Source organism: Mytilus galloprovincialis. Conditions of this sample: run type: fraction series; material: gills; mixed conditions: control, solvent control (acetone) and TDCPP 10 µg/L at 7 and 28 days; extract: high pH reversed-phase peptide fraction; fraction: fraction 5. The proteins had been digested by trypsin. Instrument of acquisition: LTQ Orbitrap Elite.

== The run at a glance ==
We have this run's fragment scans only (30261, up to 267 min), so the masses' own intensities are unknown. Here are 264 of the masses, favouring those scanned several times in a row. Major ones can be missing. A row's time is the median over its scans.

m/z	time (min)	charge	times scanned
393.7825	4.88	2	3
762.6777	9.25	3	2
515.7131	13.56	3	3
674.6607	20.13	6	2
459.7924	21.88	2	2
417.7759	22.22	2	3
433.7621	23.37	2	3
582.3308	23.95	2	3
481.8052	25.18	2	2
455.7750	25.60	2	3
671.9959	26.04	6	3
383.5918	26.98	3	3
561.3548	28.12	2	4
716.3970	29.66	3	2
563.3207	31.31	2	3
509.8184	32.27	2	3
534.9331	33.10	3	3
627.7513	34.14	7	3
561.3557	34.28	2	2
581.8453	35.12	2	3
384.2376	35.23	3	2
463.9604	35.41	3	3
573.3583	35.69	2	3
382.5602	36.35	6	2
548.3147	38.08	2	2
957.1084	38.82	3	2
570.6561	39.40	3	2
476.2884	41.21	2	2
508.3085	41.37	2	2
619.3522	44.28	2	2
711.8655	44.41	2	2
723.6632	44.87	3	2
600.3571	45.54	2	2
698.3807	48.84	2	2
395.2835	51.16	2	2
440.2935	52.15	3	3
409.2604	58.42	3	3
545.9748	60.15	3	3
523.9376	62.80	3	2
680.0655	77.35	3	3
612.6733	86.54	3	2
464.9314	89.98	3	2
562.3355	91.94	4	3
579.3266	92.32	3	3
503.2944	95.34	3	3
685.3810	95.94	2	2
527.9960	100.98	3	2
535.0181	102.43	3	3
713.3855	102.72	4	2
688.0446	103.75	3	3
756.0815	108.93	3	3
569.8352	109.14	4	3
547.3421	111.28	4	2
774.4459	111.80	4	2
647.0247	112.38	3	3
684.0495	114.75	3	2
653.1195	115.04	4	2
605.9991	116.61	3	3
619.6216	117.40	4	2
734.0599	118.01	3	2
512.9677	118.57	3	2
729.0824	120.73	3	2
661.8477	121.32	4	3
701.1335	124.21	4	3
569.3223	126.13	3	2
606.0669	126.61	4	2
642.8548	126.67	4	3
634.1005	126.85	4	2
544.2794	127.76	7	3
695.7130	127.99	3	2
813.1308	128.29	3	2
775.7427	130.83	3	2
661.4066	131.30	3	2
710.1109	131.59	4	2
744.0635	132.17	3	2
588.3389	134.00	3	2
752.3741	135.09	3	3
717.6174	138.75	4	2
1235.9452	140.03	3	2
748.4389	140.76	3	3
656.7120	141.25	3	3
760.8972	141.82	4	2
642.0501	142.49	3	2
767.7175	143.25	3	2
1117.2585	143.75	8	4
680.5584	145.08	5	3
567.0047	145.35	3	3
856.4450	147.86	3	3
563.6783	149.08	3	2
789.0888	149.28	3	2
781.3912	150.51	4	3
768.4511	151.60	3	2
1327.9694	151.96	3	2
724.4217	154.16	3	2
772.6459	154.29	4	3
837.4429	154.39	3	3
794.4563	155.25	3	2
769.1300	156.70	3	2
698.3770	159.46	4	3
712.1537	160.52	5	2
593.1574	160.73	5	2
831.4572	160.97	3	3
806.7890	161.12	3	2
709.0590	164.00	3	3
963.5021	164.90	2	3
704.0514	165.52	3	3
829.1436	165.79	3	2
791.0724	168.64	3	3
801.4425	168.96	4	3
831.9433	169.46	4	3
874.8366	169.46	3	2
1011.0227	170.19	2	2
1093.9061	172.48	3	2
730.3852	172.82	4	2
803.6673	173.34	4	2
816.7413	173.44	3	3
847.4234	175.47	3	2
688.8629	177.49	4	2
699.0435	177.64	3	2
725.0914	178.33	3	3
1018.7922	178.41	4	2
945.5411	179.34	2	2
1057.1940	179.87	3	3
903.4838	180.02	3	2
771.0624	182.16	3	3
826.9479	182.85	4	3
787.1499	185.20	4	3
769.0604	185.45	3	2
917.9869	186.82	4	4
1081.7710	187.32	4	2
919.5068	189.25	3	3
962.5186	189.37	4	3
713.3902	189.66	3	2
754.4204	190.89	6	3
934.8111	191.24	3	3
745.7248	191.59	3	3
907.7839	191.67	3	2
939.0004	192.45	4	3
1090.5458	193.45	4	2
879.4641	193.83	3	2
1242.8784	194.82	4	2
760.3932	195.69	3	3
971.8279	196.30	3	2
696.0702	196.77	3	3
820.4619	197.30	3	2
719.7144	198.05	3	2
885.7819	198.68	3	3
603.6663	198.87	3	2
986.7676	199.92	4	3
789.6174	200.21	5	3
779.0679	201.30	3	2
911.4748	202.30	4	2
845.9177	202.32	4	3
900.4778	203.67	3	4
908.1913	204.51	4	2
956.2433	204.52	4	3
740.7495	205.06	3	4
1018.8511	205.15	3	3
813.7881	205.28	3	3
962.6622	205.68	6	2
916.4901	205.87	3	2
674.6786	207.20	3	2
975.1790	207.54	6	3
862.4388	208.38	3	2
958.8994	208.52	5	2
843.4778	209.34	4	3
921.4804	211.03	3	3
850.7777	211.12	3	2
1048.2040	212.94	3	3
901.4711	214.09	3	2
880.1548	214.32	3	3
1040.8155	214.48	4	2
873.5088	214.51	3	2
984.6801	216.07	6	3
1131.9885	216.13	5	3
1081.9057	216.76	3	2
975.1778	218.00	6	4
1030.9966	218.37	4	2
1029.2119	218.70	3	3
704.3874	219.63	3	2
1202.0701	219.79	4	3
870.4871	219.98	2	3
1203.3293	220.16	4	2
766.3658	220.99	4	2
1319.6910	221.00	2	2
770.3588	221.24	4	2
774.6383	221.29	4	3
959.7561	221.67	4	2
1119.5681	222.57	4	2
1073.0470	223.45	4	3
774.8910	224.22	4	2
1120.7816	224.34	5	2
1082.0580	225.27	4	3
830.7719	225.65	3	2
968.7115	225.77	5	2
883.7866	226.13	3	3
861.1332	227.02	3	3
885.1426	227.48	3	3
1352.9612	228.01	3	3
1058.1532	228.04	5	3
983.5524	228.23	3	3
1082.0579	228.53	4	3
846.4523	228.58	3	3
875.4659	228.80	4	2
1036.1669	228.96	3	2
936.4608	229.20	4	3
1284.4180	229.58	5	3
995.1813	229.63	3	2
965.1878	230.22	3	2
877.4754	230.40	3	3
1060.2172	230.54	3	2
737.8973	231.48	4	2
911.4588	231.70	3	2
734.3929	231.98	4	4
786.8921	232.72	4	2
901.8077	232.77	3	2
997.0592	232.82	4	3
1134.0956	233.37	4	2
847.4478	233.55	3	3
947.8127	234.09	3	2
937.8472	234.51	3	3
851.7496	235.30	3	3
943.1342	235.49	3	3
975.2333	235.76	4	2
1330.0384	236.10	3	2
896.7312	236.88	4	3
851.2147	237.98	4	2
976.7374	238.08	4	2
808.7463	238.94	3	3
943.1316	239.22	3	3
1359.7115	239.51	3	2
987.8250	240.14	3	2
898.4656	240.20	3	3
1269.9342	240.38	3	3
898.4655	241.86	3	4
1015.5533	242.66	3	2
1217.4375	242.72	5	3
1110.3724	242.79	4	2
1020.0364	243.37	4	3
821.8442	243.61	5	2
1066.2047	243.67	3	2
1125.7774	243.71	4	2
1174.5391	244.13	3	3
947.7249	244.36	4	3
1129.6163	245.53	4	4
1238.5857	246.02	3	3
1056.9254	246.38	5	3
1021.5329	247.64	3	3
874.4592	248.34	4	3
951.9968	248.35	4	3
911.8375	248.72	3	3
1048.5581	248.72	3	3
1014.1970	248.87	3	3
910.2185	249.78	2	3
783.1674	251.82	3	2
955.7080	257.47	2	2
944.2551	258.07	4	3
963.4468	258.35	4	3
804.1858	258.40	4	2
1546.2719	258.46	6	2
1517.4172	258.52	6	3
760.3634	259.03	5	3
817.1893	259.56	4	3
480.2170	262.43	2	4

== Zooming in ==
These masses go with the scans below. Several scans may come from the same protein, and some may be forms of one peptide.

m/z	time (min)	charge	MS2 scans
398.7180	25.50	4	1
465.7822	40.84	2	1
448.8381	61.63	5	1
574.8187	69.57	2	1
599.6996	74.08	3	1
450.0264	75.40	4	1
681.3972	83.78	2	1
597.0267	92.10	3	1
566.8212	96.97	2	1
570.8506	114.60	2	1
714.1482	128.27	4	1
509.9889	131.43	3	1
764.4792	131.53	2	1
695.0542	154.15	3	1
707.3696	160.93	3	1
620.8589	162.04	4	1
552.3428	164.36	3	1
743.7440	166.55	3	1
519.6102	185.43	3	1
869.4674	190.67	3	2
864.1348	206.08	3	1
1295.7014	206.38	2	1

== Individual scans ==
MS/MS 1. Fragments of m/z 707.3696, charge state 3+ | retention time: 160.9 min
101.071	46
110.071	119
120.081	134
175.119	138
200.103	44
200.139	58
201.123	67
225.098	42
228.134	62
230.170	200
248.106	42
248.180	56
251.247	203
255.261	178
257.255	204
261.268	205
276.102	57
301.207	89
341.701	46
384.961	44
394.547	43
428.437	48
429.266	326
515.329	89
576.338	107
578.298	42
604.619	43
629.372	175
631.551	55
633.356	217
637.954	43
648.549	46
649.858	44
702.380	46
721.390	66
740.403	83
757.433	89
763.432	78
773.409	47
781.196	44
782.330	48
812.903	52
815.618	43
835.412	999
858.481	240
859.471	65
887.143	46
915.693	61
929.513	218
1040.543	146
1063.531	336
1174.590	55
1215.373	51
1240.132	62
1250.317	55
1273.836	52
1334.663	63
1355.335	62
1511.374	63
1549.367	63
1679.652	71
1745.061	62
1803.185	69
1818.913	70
Matched peaks:
m/z 175.119: y1 +R
m/z 515.329: y4 +LLN
m/z 629.372: y5 +N
m/z 757.433: y6 +Q
m/z 858.481: y7 +T
m/z 929.513: y8 +A
m/z 301.207: b1 +[TMT6plex]-A
m/z 429.266: b2 +Q
m/z 576.338: b3 +F
m/z 633.356: b4 +G
m/z 835.412: b6 +SD
m/z 1063.531: b8 +LD
m/z 740.403: y6-NH3
m/z 1040.543: y9-NH3
m/z 702.380: b5-H2O
m/z 200.103: int. QA
m/z 200.139: int. NL-CO
m/z 228.134: int. NL
m/z 101.071: imm(Q)
m/z 120.081: imm(F)
m/z 230.170: intact tag
Proposed sequence: [TMT6plex]-AQFGSDLDQATQNLLNR
Confidence in the match: 99%

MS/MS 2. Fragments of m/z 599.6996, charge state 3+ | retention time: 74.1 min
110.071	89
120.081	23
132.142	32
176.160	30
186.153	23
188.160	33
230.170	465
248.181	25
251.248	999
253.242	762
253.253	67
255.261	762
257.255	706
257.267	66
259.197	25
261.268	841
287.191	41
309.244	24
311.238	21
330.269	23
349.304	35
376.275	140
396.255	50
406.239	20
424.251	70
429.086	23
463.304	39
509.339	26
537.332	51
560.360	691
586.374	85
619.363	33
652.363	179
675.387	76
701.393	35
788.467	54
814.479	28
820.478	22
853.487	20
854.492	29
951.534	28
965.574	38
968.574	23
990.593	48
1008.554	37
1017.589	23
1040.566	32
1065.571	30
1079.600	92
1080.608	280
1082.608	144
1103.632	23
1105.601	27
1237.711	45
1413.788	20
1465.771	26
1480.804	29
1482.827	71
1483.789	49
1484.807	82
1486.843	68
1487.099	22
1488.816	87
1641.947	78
Matched peaks:
m/z 376.275: y1 +K[TMT6plex]
m/z 463.304: y2 +S
m/z 560.360: y3 +P
m/z 675.387: y4 +D
m/z 788.467: y5 +L
m/z 287.191: b1 +[TMT6plex]-G
m/z 424.251: b2 +H
m/z 537.332: b3 +L
m/z 652.363: b4 +D
m/z 1237.711: b7 +K[TMT6plex]LD
m/z 619.363: b7 2+
m/z 406.239: b2-H2O
m/z 259.197: a1
m/z 396.255: a2
m/z 509.339: a3
m/z 110.071: imm(H)
m/z 230.170: intact tag
Proposed sequence: [TMT6plex]-GHLDK[TMT6plex]LDPSK[TMT6plex]
Confidence in the match: 99%

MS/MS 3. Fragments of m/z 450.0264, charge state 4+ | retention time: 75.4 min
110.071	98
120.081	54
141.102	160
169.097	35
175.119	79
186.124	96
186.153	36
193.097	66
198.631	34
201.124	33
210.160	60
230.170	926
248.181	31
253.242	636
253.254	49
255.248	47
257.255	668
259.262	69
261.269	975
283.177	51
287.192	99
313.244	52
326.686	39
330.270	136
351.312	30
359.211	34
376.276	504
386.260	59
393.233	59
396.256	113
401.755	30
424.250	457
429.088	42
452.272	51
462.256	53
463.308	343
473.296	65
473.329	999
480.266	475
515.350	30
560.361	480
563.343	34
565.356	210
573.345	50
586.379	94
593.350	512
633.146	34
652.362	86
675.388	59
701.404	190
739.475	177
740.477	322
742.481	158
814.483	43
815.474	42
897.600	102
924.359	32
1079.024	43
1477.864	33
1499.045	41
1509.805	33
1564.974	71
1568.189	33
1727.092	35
Same neutral mass as scan 2, at another charge. The peaks in common include scan 2's b1, b2, b4, y1, y2, y3 and y4.
Matched peaks:
m/z 376.276: y1 +K[TMT6plex]
m/z 463.308: y2 +S
m/z 560.361: y3 +P
m/z 675.388: y4 +D
m/z 287.192: b1 +[TMT6plex]-G
m/z 424.250: b2 +H
m/z 652.362: b4 +LD
m/z 326.686: b4 2+
m/z 396.256: a2
m/z 586.379: int. LDK[TMT6plex]
m/z 701.404: int. DK[TMT6plex]LD
m/z 110.071: imm(H)
m/z 230.170: intact tag
Proposed sequence: [TMT6plex]-GHLDK[TMT6plex]LDPSK[TMT6plex]
Confidence in the match: 99%

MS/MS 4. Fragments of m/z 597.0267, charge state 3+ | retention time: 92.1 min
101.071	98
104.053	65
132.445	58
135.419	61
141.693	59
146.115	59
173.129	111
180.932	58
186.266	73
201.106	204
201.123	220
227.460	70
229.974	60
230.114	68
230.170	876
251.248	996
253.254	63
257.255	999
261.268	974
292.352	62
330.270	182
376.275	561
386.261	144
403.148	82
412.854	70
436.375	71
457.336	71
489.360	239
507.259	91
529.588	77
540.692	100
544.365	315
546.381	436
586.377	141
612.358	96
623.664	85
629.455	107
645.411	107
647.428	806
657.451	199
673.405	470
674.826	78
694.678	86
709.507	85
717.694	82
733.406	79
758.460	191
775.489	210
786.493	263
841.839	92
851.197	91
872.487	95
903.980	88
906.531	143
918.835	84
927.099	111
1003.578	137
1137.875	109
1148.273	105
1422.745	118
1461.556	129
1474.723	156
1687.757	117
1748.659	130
Matched peaks:
m/z 376.275: y1 +K[TMT6plex]
m/z 489.360: y2 +I
m/z 546.381: y3 +G
m/z 647.428: y4 +T
m/z 775.489: y5 +Q
m/z 906.531: y6 +M
m/z 1003.578: y7 +P
m/z 201.123: b2 +IS
m/z 657.451: b4 +VK[TMT6plex]
m/z 786.493: b5 +E
m/z 758.460: y5-NH3
m/z 173.129: a2
m/z 629.455: a4
m/z 544.365: int. SVK[TMT6plex]
m/z 586.377: int. VK[TMT6plex]E
m/z 673.405: int. SVK[TMT6plex]E
m/z 101.071: imm(Q)
m/z 104.053: imm(M)
m/z 230.170: intact tag
Proposed sequence: ISVK[TMT6plex]EPMQTGIK[TMT6plex]
Confidence in the match: 99%

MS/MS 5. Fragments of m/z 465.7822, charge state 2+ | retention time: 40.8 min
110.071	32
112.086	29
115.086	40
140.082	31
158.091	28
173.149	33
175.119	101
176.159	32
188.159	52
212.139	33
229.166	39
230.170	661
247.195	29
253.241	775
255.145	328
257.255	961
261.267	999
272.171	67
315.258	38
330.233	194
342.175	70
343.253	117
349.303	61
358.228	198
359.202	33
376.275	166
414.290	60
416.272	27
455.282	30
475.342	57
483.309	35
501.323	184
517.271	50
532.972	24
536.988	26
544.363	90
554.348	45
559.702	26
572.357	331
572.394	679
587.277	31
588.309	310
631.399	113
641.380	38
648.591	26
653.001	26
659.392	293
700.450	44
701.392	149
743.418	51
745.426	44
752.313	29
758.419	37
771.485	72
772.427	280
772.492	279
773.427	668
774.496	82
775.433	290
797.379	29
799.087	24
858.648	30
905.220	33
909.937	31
Matched peaks:
m/z 175.119: y1 +R
m/z 272.171: y2 +P
m/z 359.202: y3 +S
m/z 517.271: y5 +SA
m/z 588.309: y6 +A
m/z 343.253: b1 +[TMT6plex]-I
m/z 414.290: b2 +A
m/z 501.323: b3 +S
m/z 572.357: b4 +A
m/z 659.392: b5 +S
m/z 158.091: y1-NH3
m/z 255.145: y2-NH3
m/z 342.175: y3-NH3
m/z 483.309: b3-H2O
m/z 554.348: b4-H2O
m/z 641.380: b5-H2O
m/z 315.258: a1
m/z 544.363: a4
m/z 631.399: a5
m/z 112.086: imm(R-NH3)
m/z 230.170: intact tag
Proposed sequence: [TMT6plex]-IASASPR
Confidence in the match: 99%

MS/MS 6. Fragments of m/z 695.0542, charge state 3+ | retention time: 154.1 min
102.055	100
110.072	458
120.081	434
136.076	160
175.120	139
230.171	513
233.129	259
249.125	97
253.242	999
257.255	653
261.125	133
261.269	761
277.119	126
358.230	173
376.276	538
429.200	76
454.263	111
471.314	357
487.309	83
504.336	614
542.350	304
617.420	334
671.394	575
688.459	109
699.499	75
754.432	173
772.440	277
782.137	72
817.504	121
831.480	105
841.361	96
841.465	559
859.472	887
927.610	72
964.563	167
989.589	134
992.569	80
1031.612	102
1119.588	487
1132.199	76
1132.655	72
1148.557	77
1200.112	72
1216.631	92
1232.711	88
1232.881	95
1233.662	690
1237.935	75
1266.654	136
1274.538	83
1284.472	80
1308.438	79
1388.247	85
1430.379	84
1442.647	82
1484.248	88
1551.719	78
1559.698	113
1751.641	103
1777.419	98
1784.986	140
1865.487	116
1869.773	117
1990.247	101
Matched peaks:
m/z 376.276: y1 +K[TMT6plex]
m/z 504.336: y2 +Q
m/z 617.420: y3 +L
m/z 688.459: y4 +A
m/z 817.504: y5 +E
m/z 964.563: y6 +F
m/z 358.230: b1 +[TMT6plex]-Q
m/z 471.314: b2 +L
m/z 542.350: b3 +A
m/z 671.394: b4 +E
m/z 772.440: b5 +T
m/z 859.472: b6 +S
m/z 1119.588: b8 +PY
m/z 1266.654: b9 +F
m/z 487.309: y2-NH3
m/z 754.432: b5-H2O
m/z 841.465: b6-H2O
m/z 831.480: a6
m/z 233.129: int. PY-CO
m/z 249.125: int. FE-CO
m/z 261.125: int. PY
m/z 277.119: int. FE
m/z 102.055: imm(E)
m/z 120.081: imm(F)
m/z 136.076: imm(Y)
m/z 230.171: intact tag
Proposed sequence: [TMT6plex]-QLAETSPYFEALQK[TMT6plex]
Confidence in the match: 99%

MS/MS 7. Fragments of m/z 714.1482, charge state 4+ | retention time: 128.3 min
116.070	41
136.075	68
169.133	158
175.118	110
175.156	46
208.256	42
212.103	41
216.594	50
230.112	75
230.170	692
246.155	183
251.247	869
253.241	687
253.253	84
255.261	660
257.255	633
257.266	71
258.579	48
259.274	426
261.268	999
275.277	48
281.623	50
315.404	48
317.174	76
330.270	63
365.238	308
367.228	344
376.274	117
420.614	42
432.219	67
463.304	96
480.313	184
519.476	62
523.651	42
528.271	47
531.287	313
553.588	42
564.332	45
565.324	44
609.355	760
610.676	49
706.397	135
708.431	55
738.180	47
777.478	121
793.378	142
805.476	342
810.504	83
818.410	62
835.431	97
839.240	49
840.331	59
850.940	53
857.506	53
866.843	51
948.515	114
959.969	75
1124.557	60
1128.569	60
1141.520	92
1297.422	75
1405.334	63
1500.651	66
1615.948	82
Matched peaks:
m/z 376.274: y1 +K[TMT6plex]
m/z 463.304: y2 +S
m/z 835.431: y5 +EEN
m/z 948.515: y6 +L
m/z 367.228: b1 +[TMT6plex]-H
m/z 480.313: b2 +L
m/z 609.355: b3 +E
m/z 706.397: b4 +P
m/z 805.476: b5 +V
m/z 818.410: y5-NH3
m/z 777.478: a5
m/z 230.170: intact tag
Proposed sequence: [TMT6plex]-HLEPVINNTDK[TMT6plex]WLEENSK[TMT6plex]
Confidence in the match: 99%

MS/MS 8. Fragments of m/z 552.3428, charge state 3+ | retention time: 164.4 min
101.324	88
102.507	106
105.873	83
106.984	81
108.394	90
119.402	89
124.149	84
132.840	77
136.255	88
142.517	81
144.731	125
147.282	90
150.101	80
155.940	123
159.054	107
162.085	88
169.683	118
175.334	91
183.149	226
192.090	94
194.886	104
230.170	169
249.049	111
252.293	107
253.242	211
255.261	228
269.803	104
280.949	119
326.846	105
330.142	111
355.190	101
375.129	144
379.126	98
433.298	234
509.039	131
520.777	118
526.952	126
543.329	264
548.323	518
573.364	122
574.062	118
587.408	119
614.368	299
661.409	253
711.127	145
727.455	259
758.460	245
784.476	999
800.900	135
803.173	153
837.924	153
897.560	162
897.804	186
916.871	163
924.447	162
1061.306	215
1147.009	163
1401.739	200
Matched peaks:
m/z 433.298: y2 +GK[TMT6plex]
m/z 548.323: y3 +D
m/z 661.409: y4 +I
m/z 758.460: y5 +P
m/z 543.329: b3 +[TMT6plex]-VVD
m/z 614.368: b4 +A
m/z 727.455: b5 +L
m/z 784.476: b6 +G
m/z 897.560: b7 +I
m/z 230.170: intact tag
Proposed sequence: [TMT6plex]-VVDALGIPIDGK[TMT6plex]
Confidence in the match: 99%

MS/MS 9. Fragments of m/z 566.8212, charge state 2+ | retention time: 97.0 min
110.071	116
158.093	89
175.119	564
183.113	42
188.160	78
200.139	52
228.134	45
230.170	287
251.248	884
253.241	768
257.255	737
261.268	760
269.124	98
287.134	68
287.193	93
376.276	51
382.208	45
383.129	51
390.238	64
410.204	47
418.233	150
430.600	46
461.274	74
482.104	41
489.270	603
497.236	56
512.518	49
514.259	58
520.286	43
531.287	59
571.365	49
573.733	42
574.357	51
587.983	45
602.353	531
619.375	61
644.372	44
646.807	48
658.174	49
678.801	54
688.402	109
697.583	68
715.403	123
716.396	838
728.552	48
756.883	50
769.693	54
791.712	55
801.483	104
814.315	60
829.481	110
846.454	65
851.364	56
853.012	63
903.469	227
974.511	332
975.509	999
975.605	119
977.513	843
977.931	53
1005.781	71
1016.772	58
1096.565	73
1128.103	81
Matched peaks:
m/z 175.119: y1 +R
m/z 531.287: y4 +NLE
m/z 644.372: y5 +L
m/z 715.403: y6 +A
m/z 846.454: y7 +M
m/z 287.193: b1 +[TMT6plex]-G
m/z 418.233: b2 +M
m/z 489.270: b3 +A
m/z 602.353: b4 +L
m/z 716.396: b5 +N
m/z 829.481: b6 +L
m/z 158.093: y1-NH3
m/z 287.134: y2-NH3
m/z 514.259: y4-NH3
m/z 390.238: a2
m/z 461.274: a3
m/z 574.357: a4
m/z 688.402: a5
m/z 801.483: a6
m/z 230.170: intact tag
Proposed sequence: [TMT6plex]-GMALNLER
Confidence in the match: 99%

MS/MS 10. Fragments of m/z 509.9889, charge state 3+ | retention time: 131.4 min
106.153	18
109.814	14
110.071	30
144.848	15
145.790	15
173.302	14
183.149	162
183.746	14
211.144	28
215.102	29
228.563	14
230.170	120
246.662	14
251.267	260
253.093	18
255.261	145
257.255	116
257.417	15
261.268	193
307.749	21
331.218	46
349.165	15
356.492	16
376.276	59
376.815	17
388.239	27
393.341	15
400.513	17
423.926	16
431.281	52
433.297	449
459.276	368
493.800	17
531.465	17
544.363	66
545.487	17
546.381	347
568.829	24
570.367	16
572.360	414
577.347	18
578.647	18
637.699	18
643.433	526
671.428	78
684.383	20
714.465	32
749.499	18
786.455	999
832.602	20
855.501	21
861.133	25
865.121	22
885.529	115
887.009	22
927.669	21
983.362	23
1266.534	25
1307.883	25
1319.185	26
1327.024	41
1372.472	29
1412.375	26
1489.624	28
Matched peaks:
m/z 376.276: y1 +K[TMT6plex]
m/z 433.297: y2 +G
m/z 546.381: y3 +I
m/z 643.433: y4 +P
m/z 331.218: b1 +[TMT6plex]-T
m/z 388.239: b2 +G
m/z 459.276: b3 +A
m/z 572.360: b4 +I
m/z 671.428: b5 +V
m/z 786.455: b6 +D
m/z 885.529: b7 +V
m/z 431.281: a3
m/z 544.363: a4
m/z 183.149: int. PI-CO
m/z 211.144: int. PI
m/z 215.102: int. VD
m/z 230.170: intact tag
Proposed sequence: [TMT6plex]-TGAIVDVPIGK[TMT6plex]
Confidence in the match: 99%

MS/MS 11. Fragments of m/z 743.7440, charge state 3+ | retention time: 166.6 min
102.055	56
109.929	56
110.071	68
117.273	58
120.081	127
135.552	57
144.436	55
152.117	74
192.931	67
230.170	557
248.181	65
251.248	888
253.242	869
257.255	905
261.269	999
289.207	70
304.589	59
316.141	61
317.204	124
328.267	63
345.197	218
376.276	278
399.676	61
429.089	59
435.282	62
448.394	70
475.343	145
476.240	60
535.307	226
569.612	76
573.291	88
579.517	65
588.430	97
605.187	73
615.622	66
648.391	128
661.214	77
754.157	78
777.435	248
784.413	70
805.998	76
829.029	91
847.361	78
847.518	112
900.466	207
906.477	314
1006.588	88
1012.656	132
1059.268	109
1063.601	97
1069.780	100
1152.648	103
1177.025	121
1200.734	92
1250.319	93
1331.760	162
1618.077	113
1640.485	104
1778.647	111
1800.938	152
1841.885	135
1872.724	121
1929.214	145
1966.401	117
Matched peaks:
m/z 376.276: y1 +K[TMT6plex]
m/z 475.343: y2 +V
m/z 847.518: y5 +RSE
m/z 1063.601: y7 +TD
m/z 317.204: b1 +[TMT6plex]-S
m/z 535.307: b3 +FA
m/z 648.391: b4 +I
m/z 777.435: b5 +E
m/z 906.477: b6 +E
m/z 289.207: a1
m/z 102.055: imm(E)
m/z 120.081: imm(F)
m/z 230.170: intact tag
Proposed sequence: [TMT6plex]-SFAIEELFTDRSEVK[TMT6plex]
Confidence in the match: 99%
Looks chimeric with: [TMT6plex]-DMPIVDLVK[TMT6plex] (2+), giving b2 476.240, b3 573.291, y3 588.430, b6 900.466, y7 1012.656

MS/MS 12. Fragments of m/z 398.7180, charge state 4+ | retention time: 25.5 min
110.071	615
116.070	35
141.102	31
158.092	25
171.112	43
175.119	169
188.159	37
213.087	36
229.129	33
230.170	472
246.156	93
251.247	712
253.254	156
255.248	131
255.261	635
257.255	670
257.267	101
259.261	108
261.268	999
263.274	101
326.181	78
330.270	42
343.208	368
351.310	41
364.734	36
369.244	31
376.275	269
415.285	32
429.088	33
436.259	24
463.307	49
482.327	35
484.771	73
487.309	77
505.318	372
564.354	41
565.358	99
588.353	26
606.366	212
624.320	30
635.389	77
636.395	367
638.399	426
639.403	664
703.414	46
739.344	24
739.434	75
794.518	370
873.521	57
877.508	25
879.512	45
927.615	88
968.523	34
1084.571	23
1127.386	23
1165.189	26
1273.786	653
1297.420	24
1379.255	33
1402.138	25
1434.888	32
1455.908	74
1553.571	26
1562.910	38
Matched peaks:
m/z 175.119: y1 +R
m/z 246.156: y2 +A
m/z 343.208: y3 +P
m/z 624.320: y6 +SGH
m/z 739.344: y7 +D
m/z 484.771: b6 2+
m/z 158.092: y1-NH3
m/z 229.129: y2-NH3
m/z 326.181: y3-NH3
m/z 482.327: b2-NH3
m/z 739.434: b4-NH3
m/z 110.071: imm(H)
m/z 230.170: intact tag
Proposed sequence: [TMT6plex]-RLQEPDSGHPAR
Confidence in the match: 90%

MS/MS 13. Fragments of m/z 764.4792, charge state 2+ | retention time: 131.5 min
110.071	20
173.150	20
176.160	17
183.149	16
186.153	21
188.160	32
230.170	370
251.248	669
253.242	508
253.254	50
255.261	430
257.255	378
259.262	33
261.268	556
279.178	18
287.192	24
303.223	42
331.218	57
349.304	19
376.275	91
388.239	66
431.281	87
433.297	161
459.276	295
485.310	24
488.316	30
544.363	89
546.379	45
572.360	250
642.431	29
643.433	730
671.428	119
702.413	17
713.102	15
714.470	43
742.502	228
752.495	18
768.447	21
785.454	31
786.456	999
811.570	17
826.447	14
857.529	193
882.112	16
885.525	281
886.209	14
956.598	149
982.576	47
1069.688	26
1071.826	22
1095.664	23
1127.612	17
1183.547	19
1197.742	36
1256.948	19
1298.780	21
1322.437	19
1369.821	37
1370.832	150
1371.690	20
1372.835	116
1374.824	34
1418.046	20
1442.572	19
The same neutral mass as scan 10, at another charge and at about the same time. The peaks in common include that scan's b4, b5, b6, b7, y1, y2, y3 and y4.
Matched peaks:
m/z 376.275: y1 +K[TMT6plex]
m/z 433.297: y2 +G
m/z 546.379: y3 +I
m/z 643.433: y4 +P
m/z 742.502: y5 +V
m/z 857.529: y6 +D
m/z 956.598: y7 +V
m/z 1069.688: y8 +I
m/z 1197.742: y10 +GA
m/z 331.218: b1 +[TMT6plex]-T
m/z 388.239: b2 +G
m/z 459.276: b3 +A
m/z 572.360: b4 +I
m/z 671.428: b5 +V
m/z 786.456: b6 +D
m/z 885.525: b7 +V
m/z 982.576: b8 +P
m/z 1095.664: b9 +I
m/z 768.447: b6-H2O
m/z 303.223: a1
m/z 431.281: a3
m/z 544.363: a4
m/z 230.170: intact tag
Proposed sequence: [TMT6plex]-TGAIVDVPIGK[TMT6plex]
Confidence in the match: 99%

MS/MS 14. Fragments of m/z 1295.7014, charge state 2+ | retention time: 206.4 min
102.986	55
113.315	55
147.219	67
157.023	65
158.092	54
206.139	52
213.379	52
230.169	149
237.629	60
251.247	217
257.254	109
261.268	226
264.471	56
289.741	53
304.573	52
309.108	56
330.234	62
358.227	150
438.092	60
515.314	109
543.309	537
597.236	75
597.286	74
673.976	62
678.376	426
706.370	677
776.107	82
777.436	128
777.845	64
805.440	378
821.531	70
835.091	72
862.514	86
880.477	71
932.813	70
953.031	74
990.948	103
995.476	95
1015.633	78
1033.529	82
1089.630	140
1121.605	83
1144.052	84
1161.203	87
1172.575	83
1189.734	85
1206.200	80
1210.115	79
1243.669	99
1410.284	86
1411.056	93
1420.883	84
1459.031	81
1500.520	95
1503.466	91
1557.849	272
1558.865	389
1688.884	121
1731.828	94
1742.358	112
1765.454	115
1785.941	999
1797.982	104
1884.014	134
Matched peaks:
m/z 862.514: y8
m/z 1089.630: y10 +QV
m/z 1557.849: y14
m/z 1688.884: y15 +M
m/z 1785.941: y16 +P
m/z 358.227: b1 +[TMT6plex]-Q
m/z 543.309: b3 +GQ
m/z 706.370: b4 +Y
m/z 805.440: b5 +V
m/z 1033.529: b7 +PM
m/z 1243.669: b9 +PI
m/z 158.092: y1-NH3
m/z 330.234: a1
m/z 515.314: a3
m/z 678.376: a4
m/z 597.286: int. PIEEQ
m/z 230.169: intact tag
Proposed sequence: [TMT6plex]-QGQYVPMPIEEQVAIIYAGVR
Confidence in the match: 90%

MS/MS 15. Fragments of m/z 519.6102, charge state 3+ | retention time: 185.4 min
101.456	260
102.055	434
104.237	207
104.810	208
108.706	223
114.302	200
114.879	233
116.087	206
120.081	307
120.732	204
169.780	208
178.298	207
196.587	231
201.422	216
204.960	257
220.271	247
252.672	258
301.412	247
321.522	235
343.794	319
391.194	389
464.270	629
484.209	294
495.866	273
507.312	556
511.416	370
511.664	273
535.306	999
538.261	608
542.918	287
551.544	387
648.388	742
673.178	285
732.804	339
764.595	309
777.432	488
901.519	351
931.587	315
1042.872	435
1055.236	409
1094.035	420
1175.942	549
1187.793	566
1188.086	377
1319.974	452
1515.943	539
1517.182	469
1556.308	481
Relative to scan 11, the neutral mass is about 672.40 Da lighter. Shared peaks include scan 11's b3, b4 and b5. Moved by the same mass: that scan's y7 to 391.194 (y3 here).
Matched peaks:
m/z 391.194: y3 +TDR
m/z 538.261: y4 +F
m/z 464.270: b2 +[TMT6plex]-SF
m/z 535.306: b3 +A
m/z 648.388: b4 +I
m/z 777.432: b5 +E
m/z 507.312: a3
m/z 102.055: imm(E)
m/z 120.081: imm(F)
Proposed sequence: [TMT6plex]-SFAIEELFTDR
Confidence in the match: 99%

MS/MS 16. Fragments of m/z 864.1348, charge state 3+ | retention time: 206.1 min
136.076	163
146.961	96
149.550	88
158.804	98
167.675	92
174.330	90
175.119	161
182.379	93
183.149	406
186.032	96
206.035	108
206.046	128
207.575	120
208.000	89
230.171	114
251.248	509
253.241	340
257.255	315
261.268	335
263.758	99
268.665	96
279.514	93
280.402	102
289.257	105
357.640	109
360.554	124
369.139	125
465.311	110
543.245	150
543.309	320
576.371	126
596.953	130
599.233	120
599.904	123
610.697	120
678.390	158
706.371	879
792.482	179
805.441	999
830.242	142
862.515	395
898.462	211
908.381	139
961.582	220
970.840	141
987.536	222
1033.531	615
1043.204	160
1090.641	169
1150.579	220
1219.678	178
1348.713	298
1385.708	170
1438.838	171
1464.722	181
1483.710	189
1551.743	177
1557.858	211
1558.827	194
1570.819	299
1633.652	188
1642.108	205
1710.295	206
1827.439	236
Same neutral mass as scan 14, in a different charge state and at about the same time. The peaks in common include scan 14's b3, b4, b5, b7, y8 and y14.
Matched peaks:
m/z 175.119: y1 +R
m/z 678.390: y6
m/z 862.515: y8 +AI
m/z 961.582: y9 +V
m/z 1557.858: y14
m/z 543.309: b3 +[TMT6plex]-QGQ
m/z 706.371: b4 +Y
m/z 805.441: b5 +V
m/z 1033.531: b7 +PM
m/z 136.076: imm(Y)
m/z 230.171: intact tag
Proposed sequence: [TMT6plex]-QGQYVPMPIEEQVAIIYAGVR
Confidence in the match: 90%

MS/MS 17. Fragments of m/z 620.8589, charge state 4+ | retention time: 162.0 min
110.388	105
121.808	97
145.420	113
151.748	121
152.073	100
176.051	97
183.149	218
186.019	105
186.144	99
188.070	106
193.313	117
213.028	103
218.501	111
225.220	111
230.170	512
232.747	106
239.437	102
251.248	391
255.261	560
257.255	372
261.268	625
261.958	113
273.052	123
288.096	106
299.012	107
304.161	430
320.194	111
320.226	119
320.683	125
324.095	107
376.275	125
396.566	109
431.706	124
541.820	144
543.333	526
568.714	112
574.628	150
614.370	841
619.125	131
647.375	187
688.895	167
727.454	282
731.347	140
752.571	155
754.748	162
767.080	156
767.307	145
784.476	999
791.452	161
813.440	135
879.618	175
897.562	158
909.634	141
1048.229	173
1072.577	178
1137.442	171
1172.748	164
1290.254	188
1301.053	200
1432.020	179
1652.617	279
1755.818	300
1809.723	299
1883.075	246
Against scan 8, the neutral mass is about 825.40 Da heavier. Shared peaks include that scan's b3, b4, b5, b6 and b7.
Matched peaks:
m/z 304.161: y2 +ER
m/z 543.333: b3 +[TMT6plex]-VVD
m/z 614.370: b4 +A
m/z 727.454: b5 +L
m/z 784.476: b6 +G
m/z 897.562: b7 +I
m/z 230.170: intact tag
Proposed sequence: [TMT6plex]-VVDALGIPIDGK[TMT6plex]GPLGTDER
Confidence in the match: 90%

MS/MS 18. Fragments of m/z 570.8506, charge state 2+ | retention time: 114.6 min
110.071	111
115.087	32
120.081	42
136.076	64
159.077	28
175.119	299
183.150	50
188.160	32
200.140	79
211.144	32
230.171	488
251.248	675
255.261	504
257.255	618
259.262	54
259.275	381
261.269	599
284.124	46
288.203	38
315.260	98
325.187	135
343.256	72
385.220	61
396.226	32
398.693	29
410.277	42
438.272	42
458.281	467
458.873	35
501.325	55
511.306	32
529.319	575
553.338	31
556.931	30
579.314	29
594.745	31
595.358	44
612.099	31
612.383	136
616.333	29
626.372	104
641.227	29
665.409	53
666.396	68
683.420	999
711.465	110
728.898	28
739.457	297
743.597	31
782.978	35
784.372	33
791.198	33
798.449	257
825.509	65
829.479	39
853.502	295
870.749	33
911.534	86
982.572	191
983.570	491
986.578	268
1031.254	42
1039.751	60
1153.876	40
Matched peaks:
m/z 175.119: y1 +R
m/z 288.203: y2 +I
m/z 612.383: y5 +PLN
m/z 683.420: y6 +A
m/z 798.449: y7 +D
m/z 343.256: b1 +[TMT6plex]-I
m/z 458.281: b2 +D
m/z 529.319: b3 +A
m/z 626.372: b4 +P
m/z 739.457: b5 +L
m/z 853.502: b6 +N
m/z 385.220: y3-NH3
m/z 595.358: y5-NH3
m/z 666.396: y6-NH3
m/z 511.306: b3-H2O
m/z 315.260: a1
m/z 501.325: a3
m/z 711.465: a5
m/z 825.509: a6
m/z 284.124: int. DAP
m/z 325.187: int. PLN
m/z 396.226: int. APLN
m/z 438.272: int. PLNI
m/z 230.171: intact tag
Proposed sequence: [TMT6plex]-IDAPLNIR
Confidence in the match: 99%

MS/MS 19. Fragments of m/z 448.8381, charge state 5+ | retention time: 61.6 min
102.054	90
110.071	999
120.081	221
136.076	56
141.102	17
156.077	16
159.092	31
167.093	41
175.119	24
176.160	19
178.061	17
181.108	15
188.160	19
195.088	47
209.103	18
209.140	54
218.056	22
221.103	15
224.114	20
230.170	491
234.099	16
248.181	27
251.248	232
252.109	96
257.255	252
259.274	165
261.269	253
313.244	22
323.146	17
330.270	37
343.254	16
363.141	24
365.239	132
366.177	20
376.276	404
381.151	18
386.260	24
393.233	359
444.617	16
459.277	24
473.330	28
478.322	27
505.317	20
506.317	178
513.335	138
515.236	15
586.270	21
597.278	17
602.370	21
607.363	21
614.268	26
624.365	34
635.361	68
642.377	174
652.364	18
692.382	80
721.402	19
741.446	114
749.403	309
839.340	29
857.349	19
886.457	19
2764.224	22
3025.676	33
Matched peaks:
m/z 376.276: y1 +K[TMT6plex]
m/z 513.335: y2 +H
m/z 642.377: y3 +E
m/z 741.446: y4 +V
m/z 393.233: b1 +[TMT6plex]-Y
m/z 506.317: b2 +L
m/z 635.361: b3 +E
m/z 692.382: b4 +G
m/z 749.403: b5 +G
m/z 886.457: b6 +H
m/z 624.365: y3-H2O
m/z 365.239: a1
m/z 478.322: a2
m/z 607.363: a3
m/z 167.093: int. GH-CO
m/z 181.108: int. HA-CO
m/z 195.088: int. GH
m/z 209.103: int. HA
m/z 224.114: int. NH-CO
m/z 252.109: int. NH
m/z 323.146: int. GGHA
m/z 366.177: int. HVE
m/z 381.151: int. EGGH
m/z 102.054: imm(E)
m/z 110.071: imm(H)
m/z 120.081: imm(F)
m/z 136.076: imm(Y)
m/z 230.170: intact tag
Proposed sequence: [TMT6plex]-YLEGGHASGFNHVEHK[TMT6plex]
Confidence in the match: 99%

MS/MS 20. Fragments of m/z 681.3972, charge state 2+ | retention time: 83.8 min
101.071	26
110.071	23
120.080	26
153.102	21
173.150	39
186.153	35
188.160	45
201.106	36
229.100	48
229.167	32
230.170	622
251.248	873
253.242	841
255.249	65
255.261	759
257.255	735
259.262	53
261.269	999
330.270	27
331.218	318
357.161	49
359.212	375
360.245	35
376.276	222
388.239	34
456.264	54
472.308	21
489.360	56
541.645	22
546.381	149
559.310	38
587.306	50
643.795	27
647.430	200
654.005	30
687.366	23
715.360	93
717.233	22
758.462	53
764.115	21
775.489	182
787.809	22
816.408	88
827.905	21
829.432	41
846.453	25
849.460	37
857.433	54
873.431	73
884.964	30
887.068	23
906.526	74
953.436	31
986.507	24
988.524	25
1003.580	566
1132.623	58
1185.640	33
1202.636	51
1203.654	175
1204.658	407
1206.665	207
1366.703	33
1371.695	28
Against scan 4, this peptide measures about 427.28 Da lighter. Recurring here: scan 4's y1, y2, y3, y4, y5, y6 and y7. Moved by the same mass: scan 4's b5 to 359.212 (b1 here).
Matched peaks:
m/z 376.276: y1 +K[TMT6plex]
m/z 489.360: y2 +I
m/z 546.381: y3 +G
m/z 647.430: y4 +T
m/z 775.489: y5 +Q
m/z 906.526: y6 +M
m/z 1003.580: y7 +P
m/z 359.212: b1 +[TMT6plex]-E
m/z 456.264: b2 +P
m/z 587.306: b3 +M
m/z 715.360: b4 +Q
m/z 816.408: b5 +T
m/z 873.431: b6 +G
m/z 986.507: b7 +I
m/z 758.462: y5-NH3
m/z 331.218: a1
m/z 559.310: a3
m/z 687.366: a4
m/z 357.161: int. PMQ
m/z 101.071: imm(Q)
m/z 230.170: intact tag
Proposed sequence: [TMT6plex]-EPMQTGIK[TMT6plex]
Confidence in the match: 99%

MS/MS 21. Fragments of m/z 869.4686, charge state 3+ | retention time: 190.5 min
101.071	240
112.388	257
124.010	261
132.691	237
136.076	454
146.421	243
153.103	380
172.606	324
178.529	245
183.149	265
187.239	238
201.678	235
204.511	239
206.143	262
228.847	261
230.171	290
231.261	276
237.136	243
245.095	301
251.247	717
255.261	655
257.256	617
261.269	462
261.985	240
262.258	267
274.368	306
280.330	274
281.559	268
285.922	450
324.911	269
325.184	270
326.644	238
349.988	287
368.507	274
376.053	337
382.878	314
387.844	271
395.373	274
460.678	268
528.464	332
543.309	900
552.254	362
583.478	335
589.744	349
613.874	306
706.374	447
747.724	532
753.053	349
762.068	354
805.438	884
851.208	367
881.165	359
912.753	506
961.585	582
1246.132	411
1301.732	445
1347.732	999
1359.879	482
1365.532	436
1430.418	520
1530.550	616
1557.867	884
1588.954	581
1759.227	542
Matched peaks:
m/z 961.585: y9
m/z 1347.732: y12 +EEQ
m/z 1557.867: y14 +PI
m/z 543.309: b3 +[TMT6plex]-QGQ
m/z 706.374: b4 +Y
m/z 805.438: b5 +V
m/z 101.071: imm(Q)
m/z 136.076: imm(Y)
m/z 230.171: intact tag
Proposed sequence: [TMT6plex]-QGQYVPM[Oxidation]PIEEQVAIIYAGVR
Confidence in the match: 35%
Could also be: [TMT6plex]-QGQYVP[Oxidation]MPIEEQVAIIYAGVR (20%); another sequence or form (45%)

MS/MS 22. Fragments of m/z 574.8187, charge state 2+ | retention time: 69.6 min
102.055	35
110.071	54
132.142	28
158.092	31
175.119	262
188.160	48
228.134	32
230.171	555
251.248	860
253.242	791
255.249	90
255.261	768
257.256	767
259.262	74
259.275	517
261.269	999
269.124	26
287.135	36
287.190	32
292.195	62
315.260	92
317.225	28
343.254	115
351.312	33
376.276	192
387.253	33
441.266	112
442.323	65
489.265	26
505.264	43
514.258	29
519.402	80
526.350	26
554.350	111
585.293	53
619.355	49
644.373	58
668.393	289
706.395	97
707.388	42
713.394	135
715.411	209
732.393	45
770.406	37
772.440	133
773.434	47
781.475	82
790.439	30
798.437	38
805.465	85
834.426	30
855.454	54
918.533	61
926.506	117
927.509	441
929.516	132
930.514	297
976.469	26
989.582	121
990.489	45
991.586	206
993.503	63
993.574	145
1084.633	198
Relative to scan 9, the neutral mass is about 16.00 Da heavier. Shared peaks include that scan's b1, y1, y5 and y6. Shifted by that mass: scan 9's b3 to 505.264, b5 to 732.393.
Matched peaks:
m/z 175.119: y1 +R
m/z 644.373: y5
m/z 715.411: y6 +A
m/z 287.190: b1 +[TMT6plex]-G
m/z 505.264: b3 +M[Oxidation]A
m/z 732.393: b5 +LN
m/z 158.092: y1-NH3
m/z 287.135: y2-NH3
m/z 514.258: y4-NH3
m/z 441.266: b3-CH4SO
m/z 554.350: b4-CH4SO
m/z 668.393: b5-CH4SO
m/z 781.475: b6-CH4SO
m/z 102.055: imm(E)
m/z 230.171: intact tag
Proposed sequence: [TMT6plex]-GM[Oxidation]ALNLER
Confidence in the match: 90%

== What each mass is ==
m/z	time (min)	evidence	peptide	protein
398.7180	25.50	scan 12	[TMT6plex]-RLQEPDSGHPAR	Advillin (A0A8B6C2D1)
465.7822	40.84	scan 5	[TMT6plex]-IASASPR	Advillin (A0A8B6C2D1)
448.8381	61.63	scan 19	[TMT6plex]-YLEGGHASGFNHVEHK[TMT6plex]	Advillin (A0A8B6C2D1)
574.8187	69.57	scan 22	[TMT6plex]-GM[Oxidation]ALNLER	ATP synthase subunit alpha (A0A8B6CRC1)
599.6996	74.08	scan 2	[TMT6plex]-GHLDK[TMT6plex]LDPSK[TMT6plex]	ATP synthase subunit alpha (A0A8B6CRC1)
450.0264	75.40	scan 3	[TMT6plex]-GHLDK[TMT6plex]LDPSK[TMT6plex]	ATP synthase subunit alpha (A0A8B6CRC1)
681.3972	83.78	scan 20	[TMT6plex]-EPMQTGIK[TMT6plex]	ATP synthase subunit alpha (A0A8B6CRC1)
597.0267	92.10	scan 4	ISVK[TMT6plex]EPMQTGIK[TMT6plex]	ATP synthase subunit alpha (A0A8B6CRC1)
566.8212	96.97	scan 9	[TMT6plex]-GMALNLER	ATP synthase subunit alpha (A0A8B6CRC1)
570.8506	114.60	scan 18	[TMT6plex]-IDAPLNIR	TNF receptor-associated protein 1 (A0A8B6D8J9)
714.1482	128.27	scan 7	[TMT6plex]-HLEPVINNTDK[TMT6plex]WLEENSK[TMT6plex]	3-hydroxyanthranilate 3,4-dioxygenase (A0A8B6H4A0)
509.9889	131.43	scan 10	[TMT6plex]-TGAIVDVPIGK[TMT6plex]	ATP synthase subunit alpha (A0A8B6CRC1)
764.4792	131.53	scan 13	[TMT6plex]-TGAIVDVPIGK[TMT6plex]	ATP synthase subunit alpha (A0A8B6CRC1)
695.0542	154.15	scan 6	[TMT6plex]-QLAETSPYFEALQK[TMT6plex]	TNF receptor-associated protein 1 (A0A8B6D8J9)
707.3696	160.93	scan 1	[TMT6plex]-AQFGSDLDQATQNLLNR	ATP synthase subunit alpha (A0A8B6CRC1)
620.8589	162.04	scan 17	[TMT6plex]-VVDALGIPIDGK[TMT6plex]GPLGTDER	ATP synthase subunit alpha (A0A8B6CRC1)
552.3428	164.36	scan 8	[TMT6plex]-VVDALGIPIDGK[TMT6plex]	ATP synthase subunit alpha (A0A8B6CRC1)
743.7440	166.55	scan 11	[TMT6plex]-SFAIEELFTDRSEVK[TMT6plex]	ADF-H domain-containing protein (A0A8B6CBH0)
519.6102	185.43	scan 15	[TMT6plex]-SFAIEELFTDR	ADF-H domain-containing protein (A0A8B6CBH0)
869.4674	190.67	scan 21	[TMT6plex]-QGQYVPM[Oxidation]PIEEQVAIIYAGVR (only a guess)	ATP synthase subunit alpha (A0A8B6CRC1), if the peptide is right
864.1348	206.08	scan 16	[TMT6plex]-QGQYVPMPIEEQVAIIYAGVR	ATP synthase subunit alpha (A0A8B6CRC1)
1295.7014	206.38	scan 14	[TMT6plex]-QGQYVPMPIEEQVAIIYAGVR	ATP synthase subunit alpha (A0A8B6CRC1)

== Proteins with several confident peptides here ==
- Scans 1, 2, 3, 4, 8, 9, 10, 13, 14, 16, 17, 20 and 22: 9 peptides of ATP synthase subunit alpha (MGAL_10B056553, A0A8B6CRC1). These scans cover residues 102-109, 132-142, 148-167, 181-192, 445-461 and 471-501 of its 551 residues. Scan 21 may belong here too.
- Scans 5, 12 and 19: 3 peptides of Advillin (MGAL_10B091153, A0A8B6C2D1). These scans cover residues 121-136, 596-602 and 631-642 of its 808 residues.
- Scans 6 and 18: 2 peptides of TNF receptor-associated protein 1 (MGAL_10B034574, A0A8B6D8J9). These scans cover residues 612-619 and 784-797 of its 980 residues.
- Scans 11 and 15: 2 peptides of ADF-H domain-containing protein (MGAL_10B004338, A0A8B6CBH0). These scans cover residues 14-28 of its 49 residues.